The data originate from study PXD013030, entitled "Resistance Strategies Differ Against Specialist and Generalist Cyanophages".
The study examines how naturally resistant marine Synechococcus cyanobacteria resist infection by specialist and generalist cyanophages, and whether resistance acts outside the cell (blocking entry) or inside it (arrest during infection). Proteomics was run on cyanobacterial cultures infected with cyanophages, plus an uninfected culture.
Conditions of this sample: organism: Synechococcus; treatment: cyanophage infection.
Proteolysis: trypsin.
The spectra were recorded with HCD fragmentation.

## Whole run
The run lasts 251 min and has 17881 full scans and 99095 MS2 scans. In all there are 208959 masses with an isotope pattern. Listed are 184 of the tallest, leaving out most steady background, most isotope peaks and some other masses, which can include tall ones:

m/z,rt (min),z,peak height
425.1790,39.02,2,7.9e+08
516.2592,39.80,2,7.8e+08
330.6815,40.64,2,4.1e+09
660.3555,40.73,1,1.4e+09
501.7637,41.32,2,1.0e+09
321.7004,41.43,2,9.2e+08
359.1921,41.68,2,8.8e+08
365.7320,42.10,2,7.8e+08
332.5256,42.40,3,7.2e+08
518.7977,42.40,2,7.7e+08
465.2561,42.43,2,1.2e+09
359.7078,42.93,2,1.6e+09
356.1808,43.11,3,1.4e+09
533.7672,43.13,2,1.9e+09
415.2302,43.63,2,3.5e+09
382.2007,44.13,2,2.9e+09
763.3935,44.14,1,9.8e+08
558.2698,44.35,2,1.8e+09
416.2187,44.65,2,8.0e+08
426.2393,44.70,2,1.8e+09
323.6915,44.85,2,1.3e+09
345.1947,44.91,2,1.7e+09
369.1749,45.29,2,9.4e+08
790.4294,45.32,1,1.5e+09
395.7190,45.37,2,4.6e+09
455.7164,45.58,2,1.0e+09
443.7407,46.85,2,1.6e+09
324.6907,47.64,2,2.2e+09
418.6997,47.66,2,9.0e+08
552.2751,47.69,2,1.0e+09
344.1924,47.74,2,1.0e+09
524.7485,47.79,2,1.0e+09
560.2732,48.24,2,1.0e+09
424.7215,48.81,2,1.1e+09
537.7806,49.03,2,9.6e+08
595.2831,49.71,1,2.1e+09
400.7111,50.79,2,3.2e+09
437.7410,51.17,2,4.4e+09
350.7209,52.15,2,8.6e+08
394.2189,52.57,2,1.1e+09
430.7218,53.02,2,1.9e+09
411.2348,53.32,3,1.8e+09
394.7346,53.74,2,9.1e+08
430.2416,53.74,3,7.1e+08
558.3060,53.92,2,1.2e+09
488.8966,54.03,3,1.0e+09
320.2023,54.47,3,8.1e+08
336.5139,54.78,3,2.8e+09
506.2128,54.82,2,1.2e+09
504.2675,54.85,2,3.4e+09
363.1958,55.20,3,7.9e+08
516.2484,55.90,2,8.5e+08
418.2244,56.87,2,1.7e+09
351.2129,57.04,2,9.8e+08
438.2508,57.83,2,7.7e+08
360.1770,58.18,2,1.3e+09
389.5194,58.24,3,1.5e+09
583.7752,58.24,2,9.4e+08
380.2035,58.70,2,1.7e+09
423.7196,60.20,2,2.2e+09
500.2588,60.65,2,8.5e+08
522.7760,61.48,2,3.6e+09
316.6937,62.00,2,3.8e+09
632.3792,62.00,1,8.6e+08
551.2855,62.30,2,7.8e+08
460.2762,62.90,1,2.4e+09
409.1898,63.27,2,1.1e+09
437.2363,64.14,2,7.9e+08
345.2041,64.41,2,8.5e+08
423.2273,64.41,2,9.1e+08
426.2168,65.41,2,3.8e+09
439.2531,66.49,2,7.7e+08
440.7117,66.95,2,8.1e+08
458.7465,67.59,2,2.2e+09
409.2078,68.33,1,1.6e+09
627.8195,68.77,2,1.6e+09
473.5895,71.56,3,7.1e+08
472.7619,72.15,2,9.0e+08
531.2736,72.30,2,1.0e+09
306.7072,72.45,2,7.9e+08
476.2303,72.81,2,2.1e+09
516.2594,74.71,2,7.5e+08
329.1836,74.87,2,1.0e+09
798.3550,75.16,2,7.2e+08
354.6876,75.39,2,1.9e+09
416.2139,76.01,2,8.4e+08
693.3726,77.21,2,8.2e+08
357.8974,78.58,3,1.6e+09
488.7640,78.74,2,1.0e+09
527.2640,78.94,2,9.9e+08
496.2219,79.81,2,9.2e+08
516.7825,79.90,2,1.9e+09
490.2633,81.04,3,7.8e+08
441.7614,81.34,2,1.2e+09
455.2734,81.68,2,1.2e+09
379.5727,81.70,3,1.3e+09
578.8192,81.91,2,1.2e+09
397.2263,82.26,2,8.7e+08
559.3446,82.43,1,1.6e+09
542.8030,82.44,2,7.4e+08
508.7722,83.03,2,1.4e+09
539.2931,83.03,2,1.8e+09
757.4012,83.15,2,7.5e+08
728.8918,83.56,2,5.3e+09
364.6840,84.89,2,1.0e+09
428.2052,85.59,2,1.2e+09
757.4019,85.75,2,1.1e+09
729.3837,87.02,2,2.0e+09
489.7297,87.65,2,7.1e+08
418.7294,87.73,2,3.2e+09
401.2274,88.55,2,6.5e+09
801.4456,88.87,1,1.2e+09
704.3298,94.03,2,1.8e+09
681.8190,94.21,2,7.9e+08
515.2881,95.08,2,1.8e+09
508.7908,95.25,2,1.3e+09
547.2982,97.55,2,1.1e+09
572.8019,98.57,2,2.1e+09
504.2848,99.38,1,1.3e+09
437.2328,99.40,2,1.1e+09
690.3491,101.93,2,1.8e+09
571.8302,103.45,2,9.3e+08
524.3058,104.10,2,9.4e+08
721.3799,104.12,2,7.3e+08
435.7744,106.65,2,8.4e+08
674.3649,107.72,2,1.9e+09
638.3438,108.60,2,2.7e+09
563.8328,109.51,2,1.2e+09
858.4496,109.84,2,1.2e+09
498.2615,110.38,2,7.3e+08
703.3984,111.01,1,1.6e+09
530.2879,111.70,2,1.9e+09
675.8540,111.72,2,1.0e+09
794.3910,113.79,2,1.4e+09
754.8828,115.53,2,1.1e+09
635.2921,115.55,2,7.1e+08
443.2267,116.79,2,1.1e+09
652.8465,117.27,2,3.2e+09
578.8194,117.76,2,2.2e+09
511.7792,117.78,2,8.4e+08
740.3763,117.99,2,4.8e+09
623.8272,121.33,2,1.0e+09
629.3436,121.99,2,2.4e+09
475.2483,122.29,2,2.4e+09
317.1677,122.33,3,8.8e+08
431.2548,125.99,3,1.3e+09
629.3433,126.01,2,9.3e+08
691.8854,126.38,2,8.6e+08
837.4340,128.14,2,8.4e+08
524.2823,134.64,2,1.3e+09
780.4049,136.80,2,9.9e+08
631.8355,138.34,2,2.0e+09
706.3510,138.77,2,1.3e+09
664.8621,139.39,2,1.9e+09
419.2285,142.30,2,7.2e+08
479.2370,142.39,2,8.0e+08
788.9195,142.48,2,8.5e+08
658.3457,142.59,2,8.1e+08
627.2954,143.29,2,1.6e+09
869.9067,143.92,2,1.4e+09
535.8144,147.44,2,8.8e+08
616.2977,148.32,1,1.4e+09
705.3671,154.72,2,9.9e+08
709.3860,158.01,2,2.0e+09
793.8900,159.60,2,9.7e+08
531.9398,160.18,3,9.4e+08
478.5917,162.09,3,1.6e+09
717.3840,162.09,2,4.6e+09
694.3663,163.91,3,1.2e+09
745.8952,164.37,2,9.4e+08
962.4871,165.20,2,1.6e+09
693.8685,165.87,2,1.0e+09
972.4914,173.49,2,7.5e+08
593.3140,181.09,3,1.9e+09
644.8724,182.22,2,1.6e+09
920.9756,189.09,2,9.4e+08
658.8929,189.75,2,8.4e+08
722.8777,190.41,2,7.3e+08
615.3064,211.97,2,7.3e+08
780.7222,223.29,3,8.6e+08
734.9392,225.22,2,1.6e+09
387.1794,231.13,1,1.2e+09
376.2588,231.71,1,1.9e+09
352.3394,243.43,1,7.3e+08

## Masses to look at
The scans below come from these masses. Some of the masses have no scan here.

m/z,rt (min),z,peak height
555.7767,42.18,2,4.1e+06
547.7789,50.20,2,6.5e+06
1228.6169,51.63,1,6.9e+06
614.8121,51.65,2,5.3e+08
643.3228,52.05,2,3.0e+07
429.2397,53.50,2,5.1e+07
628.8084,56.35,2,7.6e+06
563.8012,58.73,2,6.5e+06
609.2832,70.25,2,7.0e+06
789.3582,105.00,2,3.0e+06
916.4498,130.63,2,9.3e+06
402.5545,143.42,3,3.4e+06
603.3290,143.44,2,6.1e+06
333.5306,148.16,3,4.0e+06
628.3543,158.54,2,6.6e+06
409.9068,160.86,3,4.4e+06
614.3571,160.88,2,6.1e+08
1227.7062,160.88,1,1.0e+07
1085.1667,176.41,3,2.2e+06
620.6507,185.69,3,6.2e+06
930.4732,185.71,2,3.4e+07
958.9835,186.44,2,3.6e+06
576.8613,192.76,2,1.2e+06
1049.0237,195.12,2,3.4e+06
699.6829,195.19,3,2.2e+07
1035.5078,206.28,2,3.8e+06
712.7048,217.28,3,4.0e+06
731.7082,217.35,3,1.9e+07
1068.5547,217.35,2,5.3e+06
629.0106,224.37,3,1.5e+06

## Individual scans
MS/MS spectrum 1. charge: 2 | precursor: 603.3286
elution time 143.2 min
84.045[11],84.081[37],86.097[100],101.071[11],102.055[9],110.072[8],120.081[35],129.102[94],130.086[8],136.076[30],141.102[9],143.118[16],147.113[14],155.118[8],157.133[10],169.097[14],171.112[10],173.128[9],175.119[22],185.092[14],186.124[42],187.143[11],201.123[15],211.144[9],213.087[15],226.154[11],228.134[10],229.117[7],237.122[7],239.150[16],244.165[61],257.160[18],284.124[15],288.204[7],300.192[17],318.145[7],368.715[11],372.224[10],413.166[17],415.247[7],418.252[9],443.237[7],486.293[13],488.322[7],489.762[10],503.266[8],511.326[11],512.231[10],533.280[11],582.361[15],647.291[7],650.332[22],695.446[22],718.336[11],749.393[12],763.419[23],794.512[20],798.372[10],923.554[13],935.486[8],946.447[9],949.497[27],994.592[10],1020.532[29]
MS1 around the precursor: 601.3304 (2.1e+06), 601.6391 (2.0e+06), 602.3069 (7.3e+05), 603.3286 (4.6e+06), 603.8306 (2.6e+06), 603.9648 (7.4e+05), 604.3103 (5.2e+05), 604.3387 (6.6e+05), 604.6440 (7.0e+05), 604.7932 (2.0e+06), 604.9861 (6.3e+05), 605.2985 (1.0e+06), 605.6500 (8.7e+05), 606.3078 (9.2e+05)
Top hit: GKAWLFMGAPK
ID confidence: high
Ion assignments: immonium K-NH3 = 84.081; immonium L/I = 86.097; immonium F = 120.081; y1-H2O = 129.102; y1-NH3 = 130.086; y1 = 147.113; b2-NH3 = 169.097; b2 = 186.124; y2-H2O = 226.154; b3-H2O = 239.150; y2 = 244.165; b3 = 257.160; y4 = 372.224; a4 = 415.247; b4 = 443.237; y5 = 503.266; y6 = 650.332; y7 = 763.419; y8 = 949.497; y9 = 1020.532

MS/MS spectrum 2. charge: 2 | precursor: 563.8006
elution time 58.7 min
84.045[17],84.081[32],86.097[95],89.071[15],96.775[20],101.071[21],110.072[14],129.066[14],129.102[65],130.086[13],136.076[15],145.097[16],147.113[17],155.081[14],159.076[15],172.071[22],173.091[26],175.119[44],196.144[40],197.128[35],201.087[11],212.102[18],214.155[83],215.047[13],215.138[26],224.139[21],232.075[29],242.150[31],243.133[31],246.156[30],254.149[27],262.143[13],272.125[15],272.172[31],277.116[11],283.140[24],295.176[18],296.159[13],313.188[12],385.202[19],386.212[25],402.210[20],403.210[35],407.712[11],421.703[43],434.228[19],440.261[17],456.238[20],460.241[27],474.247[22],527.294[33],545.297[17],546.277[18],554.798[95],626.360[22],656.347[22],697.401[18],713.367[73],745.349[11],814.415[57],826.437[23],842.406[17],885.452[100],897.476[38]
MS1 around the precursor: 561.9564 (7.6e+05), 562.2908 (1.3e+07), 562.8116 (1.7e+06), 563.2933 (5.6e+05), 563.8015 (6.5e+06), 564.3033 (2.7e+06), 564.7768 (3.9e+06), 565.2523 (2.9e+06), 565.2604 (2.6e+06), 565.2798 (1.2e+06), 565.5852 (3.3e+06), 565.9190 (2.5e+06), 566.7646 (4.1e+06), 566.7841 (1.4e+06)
Top hit: QIATGGNVNPR
ID confidence: high
Ion assignments: immonium Q-NH3 = 84.045; immonium L/I = 86.097; a1 = 101.071; AT-CO internal = 145.097; AT-H2O internal = 155.081; TG internal = 159.076; GN internal = 172.071; AT internal = 173.091; y1 = 175.119; NP internal = 212.102; a2 = 214.155; b2-H2O = 224.139; b2 = 242.150; y2 = 272.172; b3-H2O = 295.176; b3-NH3 = 296.159; b3 = 313.188; y3 = 386.212; y8 2+ = 407.712; y9-H2O 2+ = 434.228; precursor-H2O 2+ = 554.798; y6 = 656.347; y7 = 713.367; y8 = 814.415; y9 = 885.452

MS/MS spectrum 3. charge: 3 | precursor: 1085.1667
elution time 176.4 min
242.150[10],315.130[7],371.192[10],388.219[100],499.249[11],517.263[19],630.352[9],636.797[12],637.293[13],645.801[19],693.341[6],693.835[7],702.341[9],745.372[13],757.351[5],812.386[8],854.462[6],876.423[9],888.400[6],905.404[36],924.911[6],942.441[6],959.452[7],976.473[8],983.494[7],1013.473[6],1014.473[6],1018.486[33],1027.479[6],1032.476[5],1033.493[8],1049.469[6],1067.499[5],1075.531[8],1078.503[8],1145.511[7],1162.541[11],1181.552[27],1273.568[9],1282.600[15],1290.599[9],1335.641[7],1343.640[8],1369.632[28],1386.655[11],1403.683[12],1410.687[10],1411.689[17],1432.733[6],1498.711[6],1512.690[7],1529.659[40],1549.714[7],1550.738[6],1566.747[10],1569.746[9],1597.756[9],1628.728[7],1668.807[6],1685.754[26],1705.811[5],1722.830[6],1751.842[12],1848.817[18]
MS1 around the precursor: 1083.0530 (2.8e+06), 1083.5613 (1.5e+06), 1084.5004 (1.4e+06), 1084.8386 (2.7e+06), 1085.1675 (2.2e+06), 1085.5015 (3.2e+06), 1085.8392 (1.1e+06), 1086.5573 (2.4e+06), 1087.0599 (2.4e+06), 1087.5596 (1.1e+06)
Top hit: QLEYKNEAGEQIYGVC[Carbamidomethyl]STYLC[Carbamidomethyl]DIEPGSK at M+2
ID confidence: high
Ion assignments: b2 = 242.150; NEA internal = 315.130; b3 = 371.192; y4 = 388.219; y5-H2O = 499.249; y5 = 517.263; y6 = 630.352; b11-H2O 2+ = 636.797; b11-NH3 2+ = 637.293; b11 2+ = 645.801; b12-H2O 2+ = 693.341; b12-NH3 2+ = 693.835; b12 2+ = 702.341; y7 = 745.372; b14 2+ = 812.386; y8 = 905.404; y16 2+ = 924.911; b8-NH3 = 959.452; b8 = 976.473; y9 = 1018.486; b9 = 1033.493; precursor-H2O 3+ = 1078.503; b10-NH3 = 1145.511; b10 = 1162.541; y10 = 1181.552; b11-NH3 = 1273.568; y11 = 1282.600; b11 = 1290.599; y12 = 1369.632; b12-NH3 = 1386.655; b12 = 1403.683; y13 = 1529.659; b13-NH3 = 1549.714; b13 = 1566.747; y14 = 1628.728; y15 = 1685.754; b15-NH3 = 1705.811; b15 = 1722.830; y16 = 1848.817

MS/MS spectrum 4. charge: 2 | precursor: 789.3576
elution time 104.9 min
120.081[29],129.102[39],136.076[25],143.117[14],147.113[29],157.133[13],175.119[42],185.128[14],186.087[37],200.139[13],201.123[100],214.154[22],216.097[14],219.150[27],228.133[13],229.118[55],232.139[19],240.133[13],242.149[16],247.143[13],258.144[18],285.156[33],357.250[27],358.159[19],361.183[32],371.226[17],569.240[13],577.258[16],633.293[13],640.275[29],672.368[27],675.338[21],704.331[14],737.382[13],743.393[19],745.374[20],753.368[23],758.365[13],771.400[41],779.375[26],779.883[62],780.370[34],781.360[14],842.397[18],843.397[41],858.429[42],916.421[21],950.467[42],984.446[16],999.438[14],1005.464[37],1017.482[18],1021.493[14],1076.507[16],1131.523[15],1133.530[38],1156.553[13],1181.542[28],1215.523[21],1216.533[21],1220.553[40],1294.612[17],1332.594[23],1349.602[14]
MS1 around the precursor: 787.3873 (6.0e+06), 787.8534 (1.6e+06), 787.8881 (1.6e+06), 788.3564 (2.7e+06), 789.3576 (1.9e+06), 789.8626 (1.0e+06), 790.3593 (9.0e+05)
Top hit: DIESGAM[Oxidation]DASNNPLK
ID confidence: high
Ion assignments: y1-H2O = 129.102; y1 = 147.113; a2 = 201.123; SGA internal = 216.097; b2 = 229.118; y3 = 357.250; b3 = 358.159; y6 = 672.368; y7 = 743.393; y8 = 858.429; y9 = 1005.464; y10 = 1076.507; y11 = 1133.530; y12-CH4SO = 1156.553; y12 = 1220.553; y13-NH3 = 1332.594; y13 = 1349.602

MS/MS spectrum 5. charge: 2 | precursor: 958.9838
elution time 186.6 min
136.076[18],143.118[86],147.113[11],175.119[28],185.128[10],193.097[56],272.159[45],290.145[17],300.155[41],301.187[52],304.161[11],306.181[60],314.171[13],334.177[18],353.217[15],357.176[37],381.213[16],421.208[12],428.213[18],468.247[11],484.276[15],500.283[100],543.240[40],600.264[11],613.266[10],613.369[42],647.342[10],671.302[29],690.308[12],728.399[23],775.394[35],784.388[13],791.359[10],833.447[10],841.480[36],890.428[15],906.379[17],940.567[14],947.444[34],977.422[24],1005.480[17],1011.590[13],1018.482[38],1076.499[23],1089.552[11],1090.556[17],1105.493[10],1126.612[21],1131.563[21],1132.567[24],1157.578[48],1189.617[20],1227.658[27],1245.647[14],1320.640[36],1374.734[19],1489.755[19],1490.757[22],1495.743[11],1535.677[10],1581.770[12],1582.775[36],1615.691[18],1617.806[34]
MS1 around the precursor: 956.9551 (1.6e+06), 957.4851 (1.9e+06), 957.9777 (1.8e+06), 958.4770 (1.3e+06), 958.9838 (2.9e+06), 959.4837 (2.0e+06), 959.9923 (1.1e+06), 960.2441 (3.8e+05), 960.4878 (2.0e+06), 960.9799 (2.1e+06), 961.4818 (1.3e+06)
Top hit: [Carbamidomethyl]-IEGADFTDAVLDLPQQK
ID confidence: medium
Lower-ranked matches: IE[Carbamidomethyl]GADFTDAVLDLPQQK - very low
Ion assignments for the leading candidate: a1 = 143.118; y1 = 147.113; a2 = 272.159; b2 = 300.155; b3 = 357.176; b4 = 428.213; y4 = 500.283; b5 = 543.240; y5 = 613.369; b6 = 690.308; y6 = 728.399; b7 = 791.359; y7 = 841.480; b8 = 906.379; b9 = 977.422; y9 = 1011.590; b10 = 1076.499; y10 = 1126.612; y11 = 1227.658; y12 = 1374.734; y13 = 1489.755; y13 iso1 = 1490.757; y15 = 1617.806

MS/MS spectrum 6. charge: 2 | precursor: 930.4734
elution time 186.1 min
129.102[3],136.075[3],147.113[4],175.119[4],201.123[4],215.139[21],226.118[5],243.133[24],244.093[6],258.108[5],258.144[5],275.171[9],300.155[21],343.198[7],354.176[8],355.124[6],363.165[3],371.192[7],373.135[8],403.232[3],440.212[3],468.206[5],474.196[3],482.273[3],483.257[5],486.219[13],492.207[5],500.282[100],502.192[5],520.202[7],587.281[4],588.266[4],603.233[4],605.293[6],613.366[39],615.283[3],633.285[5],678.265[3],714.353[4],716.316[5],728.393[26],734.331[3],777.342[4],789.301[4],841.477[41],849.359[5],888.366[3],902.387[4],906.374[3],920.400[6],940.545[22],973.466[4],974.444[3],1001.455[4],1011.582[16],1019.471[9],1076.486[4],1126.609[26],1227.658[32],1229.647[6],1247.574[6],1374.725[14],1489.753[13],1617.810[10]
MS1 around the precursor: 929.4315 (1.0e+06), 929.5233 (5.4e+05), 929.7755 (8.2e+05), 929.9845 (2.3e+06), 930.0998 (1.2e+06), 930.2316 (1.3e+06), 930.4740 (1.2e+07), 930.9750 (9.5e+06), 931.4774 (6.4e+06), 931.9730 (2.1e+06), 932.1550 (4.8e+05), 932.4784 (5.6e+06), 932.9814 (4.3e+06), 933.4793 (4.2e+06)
Top hit: IEGADFTDAVLDLPQQK
ID confidence: high
Ion assignments: y1-H2O = 129.102; y1 = 147.113; a2 = 215.139; PQ internal = 226.118; b2 = 243.133; GAD internal = 244.093; EGA internal = 258.108; y2-NH3 = 258.144; y2 = 275.171; b3 = 300.155; a4 = 343.198; PQQ internal = 354.176; b4 = 371.192; EGAD internal = 373.135; y3 = 403.232; b5-H2O = 468.206; y4-H2O = 482.273; y4-NH3 = 483.257; b5 = 486.219; y4 = 500.282; a6 = 605.293; y5 = 613.366; b6-H2O = 615.283; b6 = 633.285; y6 = 728.393; b7 = 734.331; y7 = 841.477; b8 = 849.359; b9-H2O = 902.387; b9 = 920.400; y8 = 940.545; b10-H2O = 1001.455; y9 = 1011.582; b10 = 1019.471; y10 = 1126.609; y11 = 1227.658; b12 = 1247.574; y12 = 1374.725; y13 = 1489.753; y15 = 1617.810

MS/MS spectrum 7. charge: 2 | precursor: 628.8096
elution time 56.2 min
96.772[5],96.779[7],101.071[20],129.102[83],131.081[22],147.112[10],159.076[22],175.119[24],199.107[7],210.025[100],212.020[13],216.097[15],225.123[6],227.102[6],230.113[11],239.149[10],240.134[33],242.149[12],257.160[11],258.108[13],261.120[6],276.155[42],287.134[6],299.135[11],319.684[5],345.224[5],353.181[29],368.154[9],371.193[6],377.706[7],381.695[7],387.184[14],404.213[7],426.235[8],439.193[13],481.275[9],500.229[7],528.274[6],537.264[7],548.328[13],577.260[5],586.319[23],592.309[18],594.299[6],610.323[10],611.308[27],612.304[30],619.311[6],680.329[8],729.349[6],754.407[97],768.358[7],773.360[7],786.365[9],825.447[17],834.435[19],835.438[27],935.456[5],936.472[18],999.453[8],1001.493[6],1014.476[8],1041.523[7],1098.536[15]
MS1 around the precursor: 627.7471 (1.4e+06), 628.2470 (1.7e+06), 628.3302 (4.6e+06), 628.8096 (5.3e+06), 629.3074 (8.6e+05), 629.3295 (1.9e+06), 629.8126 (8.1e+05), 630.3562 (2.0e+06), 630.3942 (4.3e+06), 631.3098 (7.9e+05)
Top hit: SAGS[Formyl]TAPAPEAAAK
ID confidence: low
Lower-ranked matches: SAGST[Formyl]APAPEAAAK - very low
Ion assignments for the leading candidate: y1-H2O = 129.102; a2 = 131.081; y1 = 147.112; b2 = 159.076; b3 = 216.097; APA internal = 240.134; y8 2+ = 377.706; PAPEAA internal = 537.264; y6 = 586.319; y8 = 754.407; b9 = 768.358; y9 = 825.447; y11 = 1041.523; y12 = 1098.536

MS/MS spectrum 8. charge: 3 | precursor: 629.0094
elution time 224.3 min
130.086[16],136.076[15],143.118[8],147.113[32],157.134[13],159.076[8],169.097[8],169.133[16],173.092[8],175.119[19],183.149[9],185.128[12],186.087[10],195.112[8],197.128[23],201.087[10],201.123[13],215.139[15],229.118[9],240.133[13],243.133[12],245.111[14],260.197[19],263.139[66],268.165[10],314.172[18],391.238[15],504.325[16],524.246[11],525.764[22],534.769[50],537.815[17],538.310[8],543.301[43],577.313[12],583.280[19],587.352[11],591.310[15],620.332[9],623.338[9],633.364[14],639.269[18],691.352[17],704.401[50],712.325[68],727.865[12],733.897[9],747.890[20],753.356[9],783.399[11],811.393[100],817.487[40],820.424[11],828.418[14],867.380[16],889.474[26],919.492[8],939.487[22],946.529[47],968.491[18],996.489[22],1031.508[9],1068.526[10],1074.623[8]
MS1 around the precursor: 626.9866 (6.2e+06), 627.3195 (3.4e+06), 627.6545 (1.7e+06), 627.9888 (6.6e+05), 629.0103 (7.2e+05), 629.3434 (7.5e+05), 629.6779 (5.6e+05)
Top hit: [Gln->pyro-Glu]-QLSRDEVKEIAEIMLK
ID confidence: high
Ion assignments: y1-NH3 = 130.086; y1 = 147.113; IA-CO internal = 157.134; AE-CO internal = 173.092; IA internal = 185.128; a2 = 197.128; AE internal = 201.087; LS internal = 201.123; EI-CO internal = 215.139; EV internal = 229.118; EI internal = 243.133; y2 = 260.197; EIA internal = 314.172; y3 = 391.238; y4 = 504.325; b9-H2O 2+ = 525.764; b9 2+ = 534.769; y9 2+ = 537.815; b5 = 583.280; y10 2+ = 587.352; b10 2+ = 591.310; precursor-NH3 3+ = 623.338; y5 = 633.364; b12 2+ = 691.352; y6 = 704.401; b6 = 712.325; b13 2+ = 747.890; a7 = 783.399; b7 = 811.393; y7 = 817.487; b8 = 939.487; y8 = 946.529; b9 = 1068.526; y9 = 1074.623

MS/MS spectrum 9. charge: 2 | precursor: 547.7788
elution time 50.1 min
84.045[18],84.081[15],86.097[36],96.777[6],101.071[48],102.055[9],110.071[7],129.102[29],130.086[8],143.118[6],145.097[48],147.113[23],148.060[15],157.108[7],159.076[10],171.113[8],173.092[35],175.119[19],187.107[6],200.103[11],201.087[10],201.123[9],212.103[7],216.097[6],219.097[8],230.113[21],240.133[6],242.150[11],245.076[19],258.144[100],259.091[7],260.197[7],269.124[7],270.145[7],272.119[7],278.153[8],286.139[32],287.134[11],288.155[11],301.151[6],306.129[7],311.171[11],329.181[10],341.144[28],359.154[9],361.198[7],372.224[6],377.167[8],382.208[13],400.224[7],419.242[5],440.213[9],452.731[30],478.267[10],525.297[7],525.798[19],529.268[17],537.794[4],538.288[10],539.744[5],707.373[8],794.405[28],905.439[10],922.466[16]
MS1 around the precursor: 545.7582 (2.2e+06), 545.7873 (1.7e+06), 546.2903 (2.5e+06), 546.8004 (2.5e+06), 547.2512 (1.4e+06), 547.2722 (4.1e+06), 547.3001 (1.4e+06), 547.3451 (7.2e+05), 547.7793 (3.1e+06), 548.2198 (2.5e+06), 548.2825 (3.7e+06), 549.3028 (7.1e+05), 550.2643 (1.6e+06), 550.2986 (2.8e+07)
Top hit: TAQSTQTVMK
ID confidence: high
Ion assignments: immonium Q-NH3 = 84.045; immonium K-NH3 = 84.081; immonium Q = 101.071; y1-H2O = 129.102; y1-NH3 = 130.086; a2 = 145.097; y1 = 147.113; b2 = 173.092; AQS-H2O internal = 269.124; y2 = 278.153; AQS internal = 287.134; b3 = 301.151; QTV-H2O internal = 311.171; QTV internal = 329.181; y8-H2O 2+ = 452.731; y4 = 478.267; y6 = 707.373; y7 = 794.405; y8-NH3 = 905.439; y8 = 922.466

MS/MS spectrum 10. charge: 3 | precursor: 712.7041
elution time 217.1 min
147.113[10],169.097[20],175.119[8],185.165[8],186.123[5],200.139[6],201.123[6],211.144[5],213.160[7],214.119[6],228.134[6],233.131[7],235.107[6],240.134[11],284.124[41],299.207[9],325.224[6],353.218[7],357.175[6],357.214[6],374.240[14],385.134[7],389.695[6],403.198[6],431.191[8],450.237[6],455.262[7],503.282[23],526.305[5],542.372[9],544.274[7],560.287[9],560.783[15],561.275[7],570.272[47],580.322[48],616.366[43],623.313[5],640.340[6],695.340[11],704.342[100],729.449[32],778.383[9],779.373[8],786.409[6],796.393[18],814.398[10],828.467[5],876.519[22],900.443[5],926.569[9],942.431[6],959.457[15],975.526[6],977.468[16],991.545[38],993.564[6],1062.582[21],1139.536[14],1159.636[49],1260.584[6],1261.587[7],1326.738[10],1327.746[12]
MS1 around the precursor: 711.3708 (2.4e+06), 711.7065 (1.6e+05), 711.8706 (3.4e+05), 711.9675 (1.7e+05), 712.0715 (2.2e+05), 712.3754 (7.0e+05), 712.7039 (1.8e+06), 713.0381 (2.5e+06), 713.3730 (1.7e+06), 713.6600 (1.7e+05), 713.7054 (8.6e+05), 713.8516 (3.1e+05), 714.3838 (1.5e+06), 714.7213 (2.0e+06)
Top hit: VGGIQANSSYPADFLLENLK
ID confidence: high
Ion assignments: y1 = 147.113; PA internal = 169.097; a3 = 186.123; NL-CO internal = 200.139; b3 = 214.119; NL internal = 228.134; PAD internal = 284.124; LEN internal = 357.175; y3-NH3 = 357.214; y3 = 374.240; PADF internal = 431.191; b5 = 455.262; y4 = 503.282; PADFL internal = 544.274; y10 2+ = 580.322; y5 = 616.366; b7-NH3 = 623.313; b7 = 640.340; y6 = 729.449; a9 = 786.409; b9-H2O = 796.393; b9 = 814.398; y7 = 876.519; b10-H2O = 959.457; b10 = 977.468; y8 = 991.545; y9 = 1062.582; y10 = 1159.636; b13 = 1260.584; b13 iso1 = 1261.587

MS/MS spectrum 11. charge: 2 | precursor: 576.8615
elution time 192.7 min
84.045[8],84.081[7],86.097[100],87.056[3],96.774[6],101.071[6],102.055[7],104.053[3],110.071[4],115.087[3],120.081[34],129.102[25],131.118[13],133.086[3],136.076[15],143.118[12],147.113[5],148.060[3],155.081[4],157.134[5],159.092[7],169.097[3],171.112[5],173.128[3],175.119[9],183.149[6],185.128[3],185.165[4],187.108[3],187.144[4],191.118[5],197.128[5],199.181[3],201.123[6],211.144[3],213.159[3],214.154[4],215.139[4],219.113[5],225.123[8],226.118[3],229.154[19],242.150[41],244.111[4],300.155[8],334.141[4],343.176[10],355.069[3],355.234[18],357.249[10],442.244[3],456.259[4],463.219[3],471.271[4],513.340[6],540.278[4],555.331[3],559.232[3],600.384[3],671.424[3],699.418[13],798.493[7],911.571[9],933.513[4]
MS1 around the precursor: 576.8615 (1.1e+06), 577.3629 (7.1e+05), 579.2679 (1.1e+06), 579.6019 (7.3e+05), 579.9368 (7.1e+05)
Top hit: LQLVWGVKPL
ID confidence: high
Ion assignments: immonium Q-NH3 = 84.045; immonium K-NH3 = 84.081; immonium L/I = 86.097; immonium Q = 101.071; immonium W = 159.092; LV-CO internal = 185.165; y2-H2O = 211.144; LV internal = 213.159; a2 = 214.154; b2-NH3 = 225.123; y2 = 229.154; b2 = 242.150; VWG internal = 343.176; b3 = 355.234; y3 = 357.249; VWGV internal = 442.244; LVWG internal = 456.259; WGVK internal = 471.271; y5 = 513.340; y6 = 699.418; y7 = 798.493; y8 = 911.571

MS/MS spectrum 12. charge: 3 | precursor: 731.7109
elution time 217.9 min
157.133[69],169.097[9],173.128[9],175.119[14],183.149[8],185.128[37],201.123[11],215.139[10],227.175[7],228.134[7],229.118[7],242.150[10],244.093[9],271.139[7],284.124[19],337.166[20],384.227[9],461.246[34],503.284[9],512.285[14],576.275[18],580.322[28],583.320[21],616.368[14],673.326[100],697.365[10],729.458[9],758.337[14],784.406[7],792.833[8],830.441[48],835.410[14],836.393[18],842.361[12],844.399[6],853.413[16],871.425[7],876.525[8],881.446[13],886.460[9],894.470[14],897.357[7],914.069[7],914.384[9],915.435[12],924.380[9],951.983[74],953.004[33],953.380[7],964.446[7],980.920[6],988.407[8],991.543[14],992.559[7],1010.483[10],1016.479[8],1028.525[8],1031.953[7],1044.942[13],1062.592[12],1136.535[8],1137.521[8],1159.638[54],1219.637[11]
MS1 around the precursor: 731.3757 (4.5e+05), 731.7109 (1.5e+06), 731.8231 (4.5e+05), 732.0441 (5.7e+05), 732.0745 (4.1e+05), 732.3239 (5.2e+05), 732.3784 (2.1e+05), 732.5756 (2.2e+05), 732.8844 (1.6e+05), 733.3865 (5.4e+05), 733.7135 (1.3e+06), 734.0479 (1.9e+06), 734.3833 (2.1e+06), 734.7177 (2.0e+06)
Against scan 10, the neutral mass is about 57.02 Da heavier. The peaks in common include scan 10's y4, y5, y6, y7, y8, y9, y10 and y10 2+. Shifted by that mass: scan 10's b3 to 271.139, b5 to 512.285, b7 to 697.365, b9 to 871.425.
Top hit: [Carbamidomethyl]-VGGIQANSSYPADFLLENLK
ID confidence: medium
Ion assignments: GGI internal = 228.134; b3 = 271.139; PAD internal = 284.124; b4 = 384.227; y4 = 503.284; b5 = 512.285; y10 2+ = 580.322; b6 = 583.320; y5 = 616.368; b7 = 697.365; y6 = 729.458; b8 = 784.406; b9-H2O = 853.413; b9 = 871.425; y7 = 876.525; y17-H2O 2+ = 953.004; y8 = 991.543; b10-H2O = 1016.479; y9 = 1062.592; y10 = 1159.638

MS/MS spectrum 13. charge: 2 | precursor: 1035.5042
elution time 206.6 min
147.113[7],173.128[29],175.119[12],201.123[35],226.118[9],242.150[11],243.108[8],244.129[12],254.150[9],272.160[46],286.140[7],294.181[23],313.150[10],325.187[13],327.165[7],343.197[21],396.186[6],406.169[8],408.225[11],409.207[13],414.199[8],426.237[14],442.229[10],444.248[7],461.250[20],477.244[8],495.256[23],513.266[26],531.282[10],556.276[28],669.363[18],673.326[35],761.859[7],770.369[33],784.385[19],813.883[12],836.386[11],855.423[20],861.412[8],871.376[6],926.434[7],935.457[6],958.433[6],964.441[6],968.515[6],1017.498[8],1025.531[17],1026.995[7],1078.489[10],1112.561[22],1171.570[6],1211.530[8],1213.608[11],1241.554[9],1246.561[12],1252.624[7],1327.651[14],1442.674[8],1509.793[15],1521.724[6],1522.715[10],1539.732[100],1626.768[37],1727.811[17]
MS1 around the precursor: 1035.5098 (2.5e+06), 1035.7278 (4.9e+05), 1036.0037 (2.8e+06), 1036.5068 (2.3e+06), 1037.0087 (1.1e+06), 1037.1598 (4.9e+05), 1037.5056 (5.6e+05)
Top hit: TVAATSPDNTSGLADIFDFK
ID confidence: high
Ion assignments: y1 = 147.113; a2 = 173.128; b2 = 201.123; AAT-H2O internal = 226.118; VAA internal = 242.150; AAT internal = 244.129; b3-H2O = 254.150; b3 = 272.160; TSP internal = 286.140; y2 = 294.181; b4-H2O = 325.187; b4 = 343.197; y3 = 409.207; b5-H2O = 426.237; b5 = 444.248; b6-H2O = 513.266; b6 = 531.282; y4 = 556.276; y5 = 669.363; y14-NH3 2+ = 761.859; y14 2+ = 770.369; y6 = 784.385; y15 2+ = 813.883; y7 = 855.423; y18-H2O 2+ = 926.434; y8 = 968.515; y9 = 1025.531; precursor-NH3 2+ = 1026.995; y10 = 1112.561; y11 = 1213.608; y12 = 1327.651; y13 = 1442.674; y14-H2O = 1521.724; y14-NH3 = 1522.715; y14 = 1539.732; y15 = 1626.768; y16 = 1727.811

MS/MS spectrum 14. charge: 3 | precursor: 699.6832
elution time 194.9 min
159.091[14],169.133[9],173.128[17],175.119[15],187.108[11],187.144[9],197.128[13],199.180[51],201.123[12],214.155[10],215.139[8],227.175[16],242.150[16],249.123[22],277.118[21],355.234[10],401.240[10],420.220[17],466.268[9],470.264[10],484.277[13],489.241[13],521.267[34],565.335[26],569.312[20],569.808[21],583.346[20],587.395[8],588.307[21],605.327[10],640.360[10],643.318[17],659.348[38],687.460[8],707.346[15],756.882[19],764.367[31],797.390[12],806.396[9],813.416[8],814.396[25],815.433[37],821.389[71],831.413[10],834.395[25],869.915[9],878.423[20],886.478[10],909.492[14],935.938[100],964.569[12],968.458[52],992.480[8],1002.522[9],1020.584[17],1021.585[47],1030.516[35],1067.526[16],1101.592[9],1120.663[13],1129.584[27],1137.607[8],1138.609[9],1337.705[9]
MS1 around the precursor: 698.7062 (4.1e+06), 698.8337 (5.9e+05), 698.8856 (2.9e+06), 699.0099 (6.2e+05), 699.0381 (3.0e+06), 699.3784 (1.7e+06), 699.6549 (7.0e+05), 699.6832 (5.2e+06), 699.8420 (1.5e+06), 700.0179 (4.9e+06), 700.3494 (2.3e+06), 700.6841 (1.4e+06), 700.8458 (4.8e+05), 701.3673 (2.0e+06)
Top hit: LIDQDQVPVVFGGWTSASR and a sodium ion in place of a proton (+21.982 Da), position not fixed by the fragments
ID confidence: fairly high
Ion assignments: immonium W = 159.091; VP-CO internal = 169.133; y1 = 175.119; VP internal = 197.128; a2 = 199.180; b2 = 227.175; y4 = 420.220; b4 = 470.264; y5 = 521.267; y6 = 707.346; y7 = 764.367; a7 = 806.396; y15 2+ = 814.396; y8 = 821.389; b7 = 834.395; y16-NH3 2+ = 869.915; y16 2+ = 878.423; y17 2+ = 935.938; y9 = 968.458; y18 2+ = 992.480; a9 = 1002.522; b9 = 1030.516; y10 = 1067.526; a10 = 1101.592; b10 = 1129.584

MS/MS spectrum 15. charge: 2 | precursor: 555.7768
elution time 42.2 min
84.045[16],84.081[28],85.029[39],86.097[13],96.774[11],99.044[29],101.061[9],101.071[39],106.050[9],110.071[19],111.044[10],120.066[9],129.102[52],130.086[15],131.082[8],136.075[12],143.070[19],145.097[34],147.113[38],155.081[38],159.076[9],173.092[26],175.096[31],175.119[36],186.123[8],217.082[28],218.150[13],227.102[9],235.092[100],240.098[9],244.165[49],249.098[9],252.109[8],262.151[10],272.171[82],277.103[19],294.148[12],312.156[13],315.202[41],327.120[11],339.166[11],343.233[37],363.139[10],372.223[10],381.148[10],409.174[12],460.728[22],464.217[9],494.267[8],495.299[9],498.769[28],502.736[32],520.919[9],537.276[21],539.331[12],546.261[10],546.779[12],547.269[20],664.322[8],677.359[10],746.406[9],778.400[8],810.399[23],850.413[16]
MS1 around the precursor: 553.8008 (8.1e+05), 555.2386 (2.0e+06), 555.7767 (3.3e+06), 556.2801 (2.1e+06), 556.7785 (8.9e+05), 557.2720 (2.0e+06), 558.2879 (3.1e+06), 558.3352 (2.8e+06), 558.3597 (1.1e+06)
Against scan 9, the neutral mass is about 16.00 Da heavier. The peaks in common include scan 9's b2 and y1. Shifted by that mass: that scan's y2 to 294.148, y4 to 494.267, y7 to 810.399.
Top hit: TAQSTQTVM[Oxidation]K
ID confidence: high
Ion assignments: immonium Q-NH3 = 84.045; immonium K-NH3 = 84.081; immonium Q = 101.071; y1-H2O = 129.102; y1-NH3 = 130.086; a2 = 145.097; y1 = 147.113; b2-H2O = 155.081; b2 = 173.092; y2 = 294.148; y8-H2O 2+ = 460.728; y4 = 494.267; y7-CH4SO = 746.406; y7 = 810.399

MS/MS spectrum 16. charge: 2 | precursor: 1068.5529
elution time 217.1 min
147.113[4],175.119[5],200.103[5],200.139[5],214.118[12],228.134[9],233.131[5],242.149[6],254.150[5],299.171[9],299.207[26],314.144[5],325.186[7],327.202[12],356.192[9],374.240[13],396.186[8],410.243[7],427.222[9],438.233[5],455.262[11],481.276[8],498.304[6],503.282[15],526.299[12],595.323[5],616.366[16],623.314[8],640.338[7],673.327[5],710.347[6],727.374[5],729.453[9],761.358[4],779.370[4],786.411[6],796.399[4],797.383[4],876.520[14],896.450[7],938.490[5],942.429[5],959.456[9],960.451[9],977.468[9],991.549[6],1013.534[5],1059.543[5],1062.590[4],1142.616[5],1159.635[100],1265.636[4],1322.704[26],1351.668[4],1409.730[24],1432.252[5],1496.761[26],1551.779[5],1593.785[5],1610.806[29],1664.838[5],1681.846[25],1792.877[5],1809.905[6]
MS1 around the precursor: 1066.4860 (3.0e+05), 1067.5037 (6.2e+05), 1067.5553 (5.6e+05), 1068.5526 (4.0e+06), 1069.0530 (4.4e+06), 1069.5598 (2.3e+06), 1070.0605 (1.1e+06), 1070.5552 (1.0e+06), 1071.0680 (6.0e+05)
Same neutral mass as scan 10, in a different charge state and at about the same time. The peaks in common include that scan's y3, y4, y5, y6, y7, y8, y9 and y10.
Top hit: VGGIQANSSYPADFLLENLK
ID confidence: high
Ion assignments: y1 = 147.113; QA internal = 200.103; NL-CO internal = 200.139; b3 = 214.118; NL internal = 228.134; IQ internal = 242.149; GIQ internal = 299.171; a4 = 299.207; QAN internal = 314.144; b4 = 327.202; GGIQ internal = 356.192; y3 = 374.240; b5-NH3 = 438.233; b5 = 455.262; a6 = 498.304; y4 = 503.282; b6 = 526.299; y5 = 616.366; b7-NH3 = 623.314; b7 = 640.338; b8-NH3 = 710.347; b8 = 727.374; y6 = 729.453; b9-H2O = 796.399; b9-NH3 = 797.383; y7 = 876.520; y16-H2O 2+ = 896.450; b10-H2O = 959.456; b10-NH3 = 960.451; b10 = 977.468; y8 = 991.549; precursor-H2O 2+ = 1059.543; y9 = 1062.590; y10-NH3 = 1142.616; y10 = 1159.635; y11 = 1322.704; y12 = 1409.730; y13 = 1496.761; y14-NH3 = 1593.785; y14 = 1610.806; y15 = 1681.846; y16-NH3 = 1792.877; y16 = 1809.905

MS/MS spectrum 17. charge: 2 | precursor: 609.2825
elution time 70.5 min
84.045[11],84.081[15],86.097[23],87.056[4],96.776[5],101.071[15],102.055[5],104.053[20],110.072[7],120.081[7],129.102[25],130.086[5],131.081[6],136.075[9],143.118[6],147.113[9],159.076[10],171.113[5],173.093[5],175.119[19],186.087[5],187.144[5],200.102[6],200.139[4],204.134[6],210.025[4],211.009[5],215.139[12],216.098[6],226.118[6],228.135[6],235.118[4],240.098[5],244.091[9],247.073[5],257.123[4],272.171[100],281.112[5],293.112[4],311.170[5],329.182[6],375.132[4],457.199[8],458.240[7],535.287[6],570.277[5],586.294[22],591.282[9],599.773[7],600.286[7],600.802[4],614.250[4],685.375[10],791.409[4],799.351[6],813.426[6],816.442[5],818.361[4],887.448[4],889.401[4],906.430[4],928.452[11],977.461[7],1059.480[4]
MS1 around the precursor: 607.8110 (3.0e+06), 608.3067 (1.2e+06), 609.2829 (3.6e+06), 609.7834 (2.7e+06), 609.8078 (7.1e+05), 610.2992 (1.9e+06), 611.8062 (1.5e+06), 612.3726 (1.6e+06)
Top hit: GTMDQVQADPR
ID confidence: high
Ion assignments: immonium Q-NH3 = 84.045; immonium Q = 101.071; immonium M = 104.053; a2 = 131.081; b2 = 159.076; y1 = 175.119; y2 = 272.171; MDQ internal = 375.132; y4 = 458.240; y5 = 586.294; precursor-H2O 2+ = 600.286; b6-H2O = 614.250; y6 = 685.375; y7 = 813.426; y8 = 928.452; y9 = 1059.480

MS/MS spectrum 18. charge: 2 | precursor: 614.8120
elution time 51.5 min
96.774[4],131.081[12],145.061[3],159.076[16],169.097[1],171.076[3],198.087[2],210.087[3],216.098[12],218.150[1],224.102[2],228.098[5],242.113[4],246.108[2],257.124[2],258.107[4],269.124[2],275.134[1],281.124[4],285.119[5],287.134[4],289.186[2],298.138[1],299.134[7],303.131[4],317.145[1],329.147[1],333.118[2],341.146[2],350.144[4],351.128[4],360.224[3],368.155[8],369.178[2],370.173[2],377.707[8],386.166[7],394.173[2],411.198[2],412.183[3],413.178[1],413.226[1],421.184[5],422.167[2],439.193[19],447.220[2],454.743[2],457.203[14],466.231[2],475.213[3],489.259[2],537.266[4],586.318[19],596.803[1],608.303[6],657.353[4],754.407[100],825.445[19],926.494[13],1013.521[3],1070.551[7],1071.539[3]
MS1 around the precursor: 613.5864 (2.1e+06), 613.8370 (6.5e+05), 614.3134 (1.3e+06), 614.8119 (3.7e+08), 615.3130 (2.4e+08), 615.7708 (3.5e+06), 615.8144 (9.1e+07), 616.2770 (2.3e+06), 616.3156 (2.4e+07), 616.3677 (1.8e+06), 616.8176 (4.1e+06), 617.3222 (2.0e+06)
Top hit: SAGSTAPAPEAAAK
ID confidence: high
Ion assignments: a2 = 131.081; GS internal = 145.061; b2 = 159.076; AP internal = 169.097; b3-H2O = 198.087; b3 = 216.098; y2 = 218.150; GST-H2O internal = 228.098; GST internal = 246.108; a4 = 275.134; b4-H2O = 285.119; y3 = 289.186; APE internal = 298.138; b4 = 303.131; AGST internal = 317.145; y4 = 360.224; APEA internal = 369.178; y8 2+ = 377.707; b5-H2O = 386.166; y9 2+ = 413.226; a6 = 447.220; y10-H2O 2+ = 454.743; b6-H2O = 457.203; PAPEA internal = 466.231; b6 = 475.213; PAPEAA internal = 537.266; y6 = 586.318; y7 = 657.353; y8 = 754.407; y9 = 825.445; y10 = 926.494; y11 = 1013.521; y12 = 1070.551

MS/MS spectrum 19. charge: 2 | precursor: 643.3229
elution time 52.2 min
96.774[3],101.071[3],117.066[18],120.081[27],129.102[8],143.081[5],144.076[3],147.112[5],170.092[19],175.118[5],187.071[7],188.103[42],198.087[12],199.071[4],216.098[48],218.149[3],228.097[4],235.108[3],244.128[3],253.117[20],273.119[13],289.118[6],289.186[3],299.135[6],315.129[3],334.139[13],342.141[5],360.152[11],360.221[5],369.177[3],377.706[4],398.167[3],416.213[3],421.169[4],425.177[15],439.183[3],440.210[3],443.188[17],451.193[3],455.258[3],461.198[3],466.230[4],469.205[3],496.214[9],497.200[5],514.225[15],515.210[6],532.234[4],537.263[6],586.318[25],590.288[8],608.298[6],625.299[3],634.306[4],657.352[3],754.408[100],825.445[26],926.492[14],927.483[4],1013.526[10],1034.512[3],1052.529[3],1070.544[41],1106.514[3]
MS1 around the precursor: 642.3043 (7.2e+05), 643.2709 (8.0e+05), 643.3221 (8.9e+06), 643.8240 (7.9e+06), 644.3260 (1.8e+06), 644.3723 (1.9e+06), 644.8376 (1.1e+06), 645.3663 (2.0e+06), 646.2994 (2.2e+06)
Top hit: [Carbamidomethyl]-SAGSTAPAPEAAAK
ID confidence: low
Ion assignments: a1 = 117.066; y1-H2O = 129.102; AA internal = 143.081; y1 = 147.112; a2 = 188.103; b2-H2O = 198.087; b2 = 216.098; y2 = 218.149; b3 = 273.119; y3 = 289.186; b4-H2O = 342.141; b4 = 360.152; y4 = 360.221; APEA internal = 369.177; y8 2+ = 377.706; PEAAA internal = 440.210; b5-H2O = 443.188; b5 = 461.198; PAPEA internal = 466.230; b6-H2O = 514.225; b6 = 532.234; PAPEAA internal = 537.263; y6 = 586.318; y7 = 657.352; y8 = 754.408; y9 = 825.445; y10 = 926.492; y11 = 1013.526; y12-H2O = 1052.529; y12 = 1070.544

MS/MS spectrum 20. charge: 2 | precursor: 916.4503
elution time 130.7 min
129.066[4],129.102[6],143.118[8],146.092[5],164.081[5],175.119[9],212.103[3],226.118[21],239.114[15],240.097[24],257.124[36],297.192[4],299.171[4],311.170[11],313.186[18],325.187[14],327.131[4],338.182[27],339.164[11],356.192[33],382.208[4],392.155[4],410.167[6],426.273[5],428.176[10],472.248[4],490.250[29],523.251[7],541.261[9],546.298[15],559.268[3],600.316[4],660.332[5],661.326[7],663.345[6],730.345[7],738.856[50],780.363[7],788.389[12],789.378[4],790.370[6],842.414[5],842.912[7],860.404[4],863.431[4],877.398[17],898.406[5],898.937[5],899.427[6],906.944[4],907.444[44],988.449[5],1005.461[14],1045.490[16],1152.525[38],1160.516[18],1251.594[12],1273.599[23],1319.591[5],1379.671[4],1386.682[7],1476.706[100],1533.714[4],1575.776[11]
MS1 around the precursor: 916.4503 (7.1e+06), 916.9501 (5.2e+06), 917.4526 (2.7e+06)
Top hit: QQVPQVFQSEDSGNIR
ID confidence: high
Ion assignments: y1 = 175.119; PQ internal = 226.118; b2-H2O = 239.114; b2-NH3 = 240.097; b2 = 257.124; QVP internal = 325.187; b3-H2O = 338.182; b3-NH3 = 339.164; b3 = 356.192; y5 = 546.298; PQVFQ internal = 600.316; y6 = 661.326; b6-NH3 = 663.345; y13-NH3 2+ = 730.345; y13 2+ = 738.856; y14 2+ = 788.389; y7 = 790.370; y8 = 877.398; precursor-H2O 2+ = 907.444; y9 = 1005.461; y10 = 1152.525; y11 = 1251.594; y13 = 1476.706; y14 = 1575.776

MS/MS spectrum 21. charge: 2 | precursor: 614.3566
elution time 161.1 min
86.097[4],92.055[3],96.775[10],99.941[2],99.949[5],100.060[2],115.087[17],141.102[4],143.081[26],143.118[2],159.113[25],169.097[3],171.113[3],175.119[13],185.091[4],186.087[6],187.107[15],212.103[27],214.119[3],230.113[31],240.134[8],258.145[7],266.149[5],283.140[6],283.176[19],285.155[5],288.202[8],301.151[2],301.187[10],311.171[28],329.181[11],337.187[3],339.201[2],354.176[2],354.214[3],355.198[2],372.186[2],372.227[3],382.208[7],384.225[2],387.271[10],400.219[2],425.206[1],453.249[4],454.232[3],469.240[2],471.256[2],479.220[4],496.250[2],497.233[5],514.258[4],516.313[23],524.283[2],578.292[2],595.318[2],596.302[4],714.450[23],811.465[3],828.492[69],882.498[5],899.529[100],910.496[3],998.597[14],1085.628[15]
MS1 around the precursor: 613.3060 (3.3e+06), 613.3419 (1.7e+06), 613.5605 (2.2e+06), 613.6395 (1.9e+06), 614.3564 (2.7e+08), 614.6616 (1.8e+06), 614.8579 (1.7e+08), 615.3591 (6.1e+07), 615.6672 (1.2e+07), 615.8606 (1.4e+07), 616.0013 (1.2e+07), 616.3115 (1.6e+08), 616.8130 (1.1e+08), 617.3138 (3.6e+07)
Top hit: AASVANVVEVLR
ID confidence: high
Ion assignments: immonium L/I = 86.097; a2 = 115.087; b2 = 143.081; VA-CO internal = 143.118; SV-CO internal = 159.113; SV-H2O internal = 169.097; VA internal = 171.113; y1 = 175.119; AN internal = 186.087; SV internal = 187.107; b3-H2O = 212.103; NV internal = 214.119; b3 = 230.113; ASV-H2O internal = 240.134; ASV internal = 258.145; VAN internal = 285.155; y2 = 288.202; a4 = 301.187; b4-H2O = 311.171; b4 = 329.181; SVAN internal = 372.186; a5 = 372.227; b5-H2O = 382.208; VANV internal = 384.225; y3 = 387.271; b5 = 400.219; b6-H2O = 496.250; b6-NH3 = 497.233; b6 = 514.258; y4 = 516.313; b7-H2O = 595.318; b7-NH3 = 596.302; y6 = 714.450; y7-NH3 = 811.465; y7 = 828.492; y8-NH3 = 882.498; y8 = 899.529; y9 = 998.597; y10 = 1085.628

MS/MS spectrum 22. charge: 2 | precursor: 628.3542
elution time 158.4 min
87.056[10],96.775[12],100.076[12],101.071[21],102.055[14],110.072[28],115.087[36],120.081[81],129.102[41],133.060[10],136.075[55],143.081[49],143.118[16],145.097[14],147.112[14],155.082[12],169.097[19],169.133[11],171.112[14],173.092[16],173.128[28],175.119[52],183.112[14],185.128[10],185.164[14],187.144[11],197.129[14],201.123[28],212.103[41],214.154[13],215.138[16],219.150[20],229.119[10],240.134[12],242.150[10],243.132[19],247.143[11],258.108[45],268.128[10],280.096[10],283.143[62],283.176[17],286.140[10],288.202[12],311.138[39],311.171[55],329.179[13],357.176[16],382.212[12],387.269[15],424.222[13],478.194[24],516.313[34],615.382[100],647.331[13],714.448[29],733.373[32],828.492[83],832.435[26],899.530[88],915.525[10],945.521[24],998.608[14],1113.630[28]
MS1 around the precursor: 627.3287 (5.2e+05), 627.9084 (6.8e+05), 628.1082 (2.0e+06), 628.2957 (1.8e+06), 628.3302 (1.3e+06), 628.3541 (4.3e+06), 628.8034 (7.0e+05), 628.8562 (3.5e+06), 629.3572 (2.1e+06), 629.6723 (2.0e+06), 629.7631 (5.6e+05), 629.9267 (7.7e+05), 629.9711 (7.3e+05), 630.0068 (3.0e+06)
Compared with scan 21, the neutral mass is about 28.00 Da heavier. The peaks in common include scan 21's b2, y1, y2, y3, y4, y6, y7 and y8. Moved by the same mass: that scan's b3 to 258.108, b4 to 357.176, y10 to 1113.630.
Top hit: AAS[Formyl]VANVVEVLR
ID confidence: fairly high
Ion assignments: immonium N = 87.056; immonium E = 102.055; a2 = 115.087; b2 = 143.081; y1 = 175.119; b3 = 258.108; AS[Formyl]V-H2O internal = 268.128; AS[Formyl]V internal = 286.140; y2 = 288.202; a4 = 329.179; b4 = 357.176; y3 = 387.269; y4 = 516.313; y5 = 615.382; y6 = 714.448; y7 = 828.492; y8 = 899.530; y10 = 1113.630

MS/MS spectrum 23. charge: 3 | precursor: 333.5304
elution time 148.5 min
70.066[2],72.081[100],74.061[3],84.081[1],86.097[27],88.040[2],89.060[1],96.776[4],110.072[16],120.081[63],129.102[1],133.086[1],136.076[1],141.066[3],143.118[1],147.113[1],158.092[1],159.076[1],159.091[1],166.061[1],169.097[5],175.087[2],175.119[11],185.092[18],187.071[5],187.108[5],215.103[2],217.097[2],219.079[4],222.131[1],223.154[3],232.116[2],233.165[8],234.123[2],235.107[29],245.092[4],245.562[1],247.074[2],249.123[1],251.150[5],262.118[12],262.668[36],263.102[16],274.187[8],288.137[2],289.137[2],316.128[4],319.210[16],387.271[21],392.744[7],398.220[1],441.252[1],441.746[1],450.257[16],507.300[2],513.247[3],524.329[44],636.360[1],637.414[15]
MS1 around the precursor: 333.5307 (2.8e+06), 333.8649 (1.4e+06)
Top hit: VDFIHLVR
ID confidence: high
Ion assignments: immonium V = 72.081; immonium L/I = 86.097; immonium D = 88.040; immonium H = 110.072; immonium F = 120.081; y1-NH3 = 158.092; y1 = 175.119; a2 = 187.108; b2 = 215.103; IH-CO internal = 223.154; DF-CO internal = 235.107; IH internal = 251.150; y4 2+ = 262.668; DF internal = 263.102; y2 = 274.187; y5 2+ = 319.210; y3 = 387.271; y6 2+ = 392.744; FIH internal = 398.220; y7-H2O 2+ = 441.252; y7-NH3 2+ = 441.746; y7 2+ = 450.257; y4-NH3 = 507.300; DFIH internal = 513.247; y4 = 524.329; y5 = 637.414

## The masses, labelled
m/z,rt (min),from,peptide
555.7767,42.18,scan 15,TAQSTQTVM[Oxidation]K
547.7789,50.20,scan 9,TAQSTQTVMK
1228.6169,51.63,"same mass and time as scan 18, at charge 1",SAGSTAPAPEAAAK
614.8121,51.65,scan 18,SAGSTAPAPEAAAK
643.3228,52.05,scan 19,[Carbamidomethyl]-SAGSTAPAPEAAAK (only a guess)
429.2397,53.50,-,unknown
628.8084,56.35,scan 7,SAGS[Formyl]TAPAPEAAAK (site uncertain)
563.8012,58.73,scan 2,QIATGGNVNPR
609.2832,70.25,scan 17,GTMDQVQADPR
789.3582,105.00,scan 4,DIESGAM[Oxidation]DASNNPLK
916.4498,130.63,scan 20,QQVPQVFQSEDSGNIR
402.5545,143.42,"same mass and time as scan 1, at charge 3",GKAWLFMGAPK
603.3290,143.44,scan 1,GKAWLFMGAPK
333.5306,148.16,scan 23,VDFIHLVR
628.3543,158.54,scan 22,AAS[Formyl]VANVVEVLR
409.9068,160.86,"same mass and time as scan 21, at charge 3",AASVANVVEVLR
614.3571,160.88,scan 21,AASVANVVEVLR
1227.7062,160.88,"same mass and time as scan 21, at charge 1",AASVANVVEVLR
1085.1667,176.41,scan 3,QLEYKNEAGEQIYGVC[Carbamidomethyl]STYLC[Carbamidomethyl]DIEPGSK at M+2
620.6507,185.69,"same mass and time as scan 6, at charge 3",IEGADFTDAVLDLPQQK
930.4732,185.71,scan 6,IEGADFTDAVLDLPQQK
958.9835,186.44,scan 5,[Carbamidomethyl]-IEGADFTDAVLDLPQQK (uncertain)
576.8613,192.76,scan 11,LQLVWGVKPL
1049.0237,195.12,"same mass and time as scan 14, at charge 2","LIDQDQVPVVFGGWTSASR plus a sodium ion in place of a proton (+21.982 Da), site not determined"
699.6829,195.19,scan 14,"LIDQDQVPVVFGGWTSASR, carrying a sodium ion in place of a proton (+21.982 Da) at an undetermined site"
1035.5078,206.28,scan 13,TVAATSPDNTSGLADIFDFK
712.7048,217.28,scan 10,VGGIQANSSYPADFLLENLK
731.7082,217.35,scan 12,[Carbamidomethyl]-VGGIQANSSYPADFLLENLK (uncertain)
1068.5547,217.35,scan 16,VGGIQANSSYPADFLLENLK
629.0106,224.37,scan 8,[Gln->pyro-Glu]-QLSRDEVKEIAEIMLK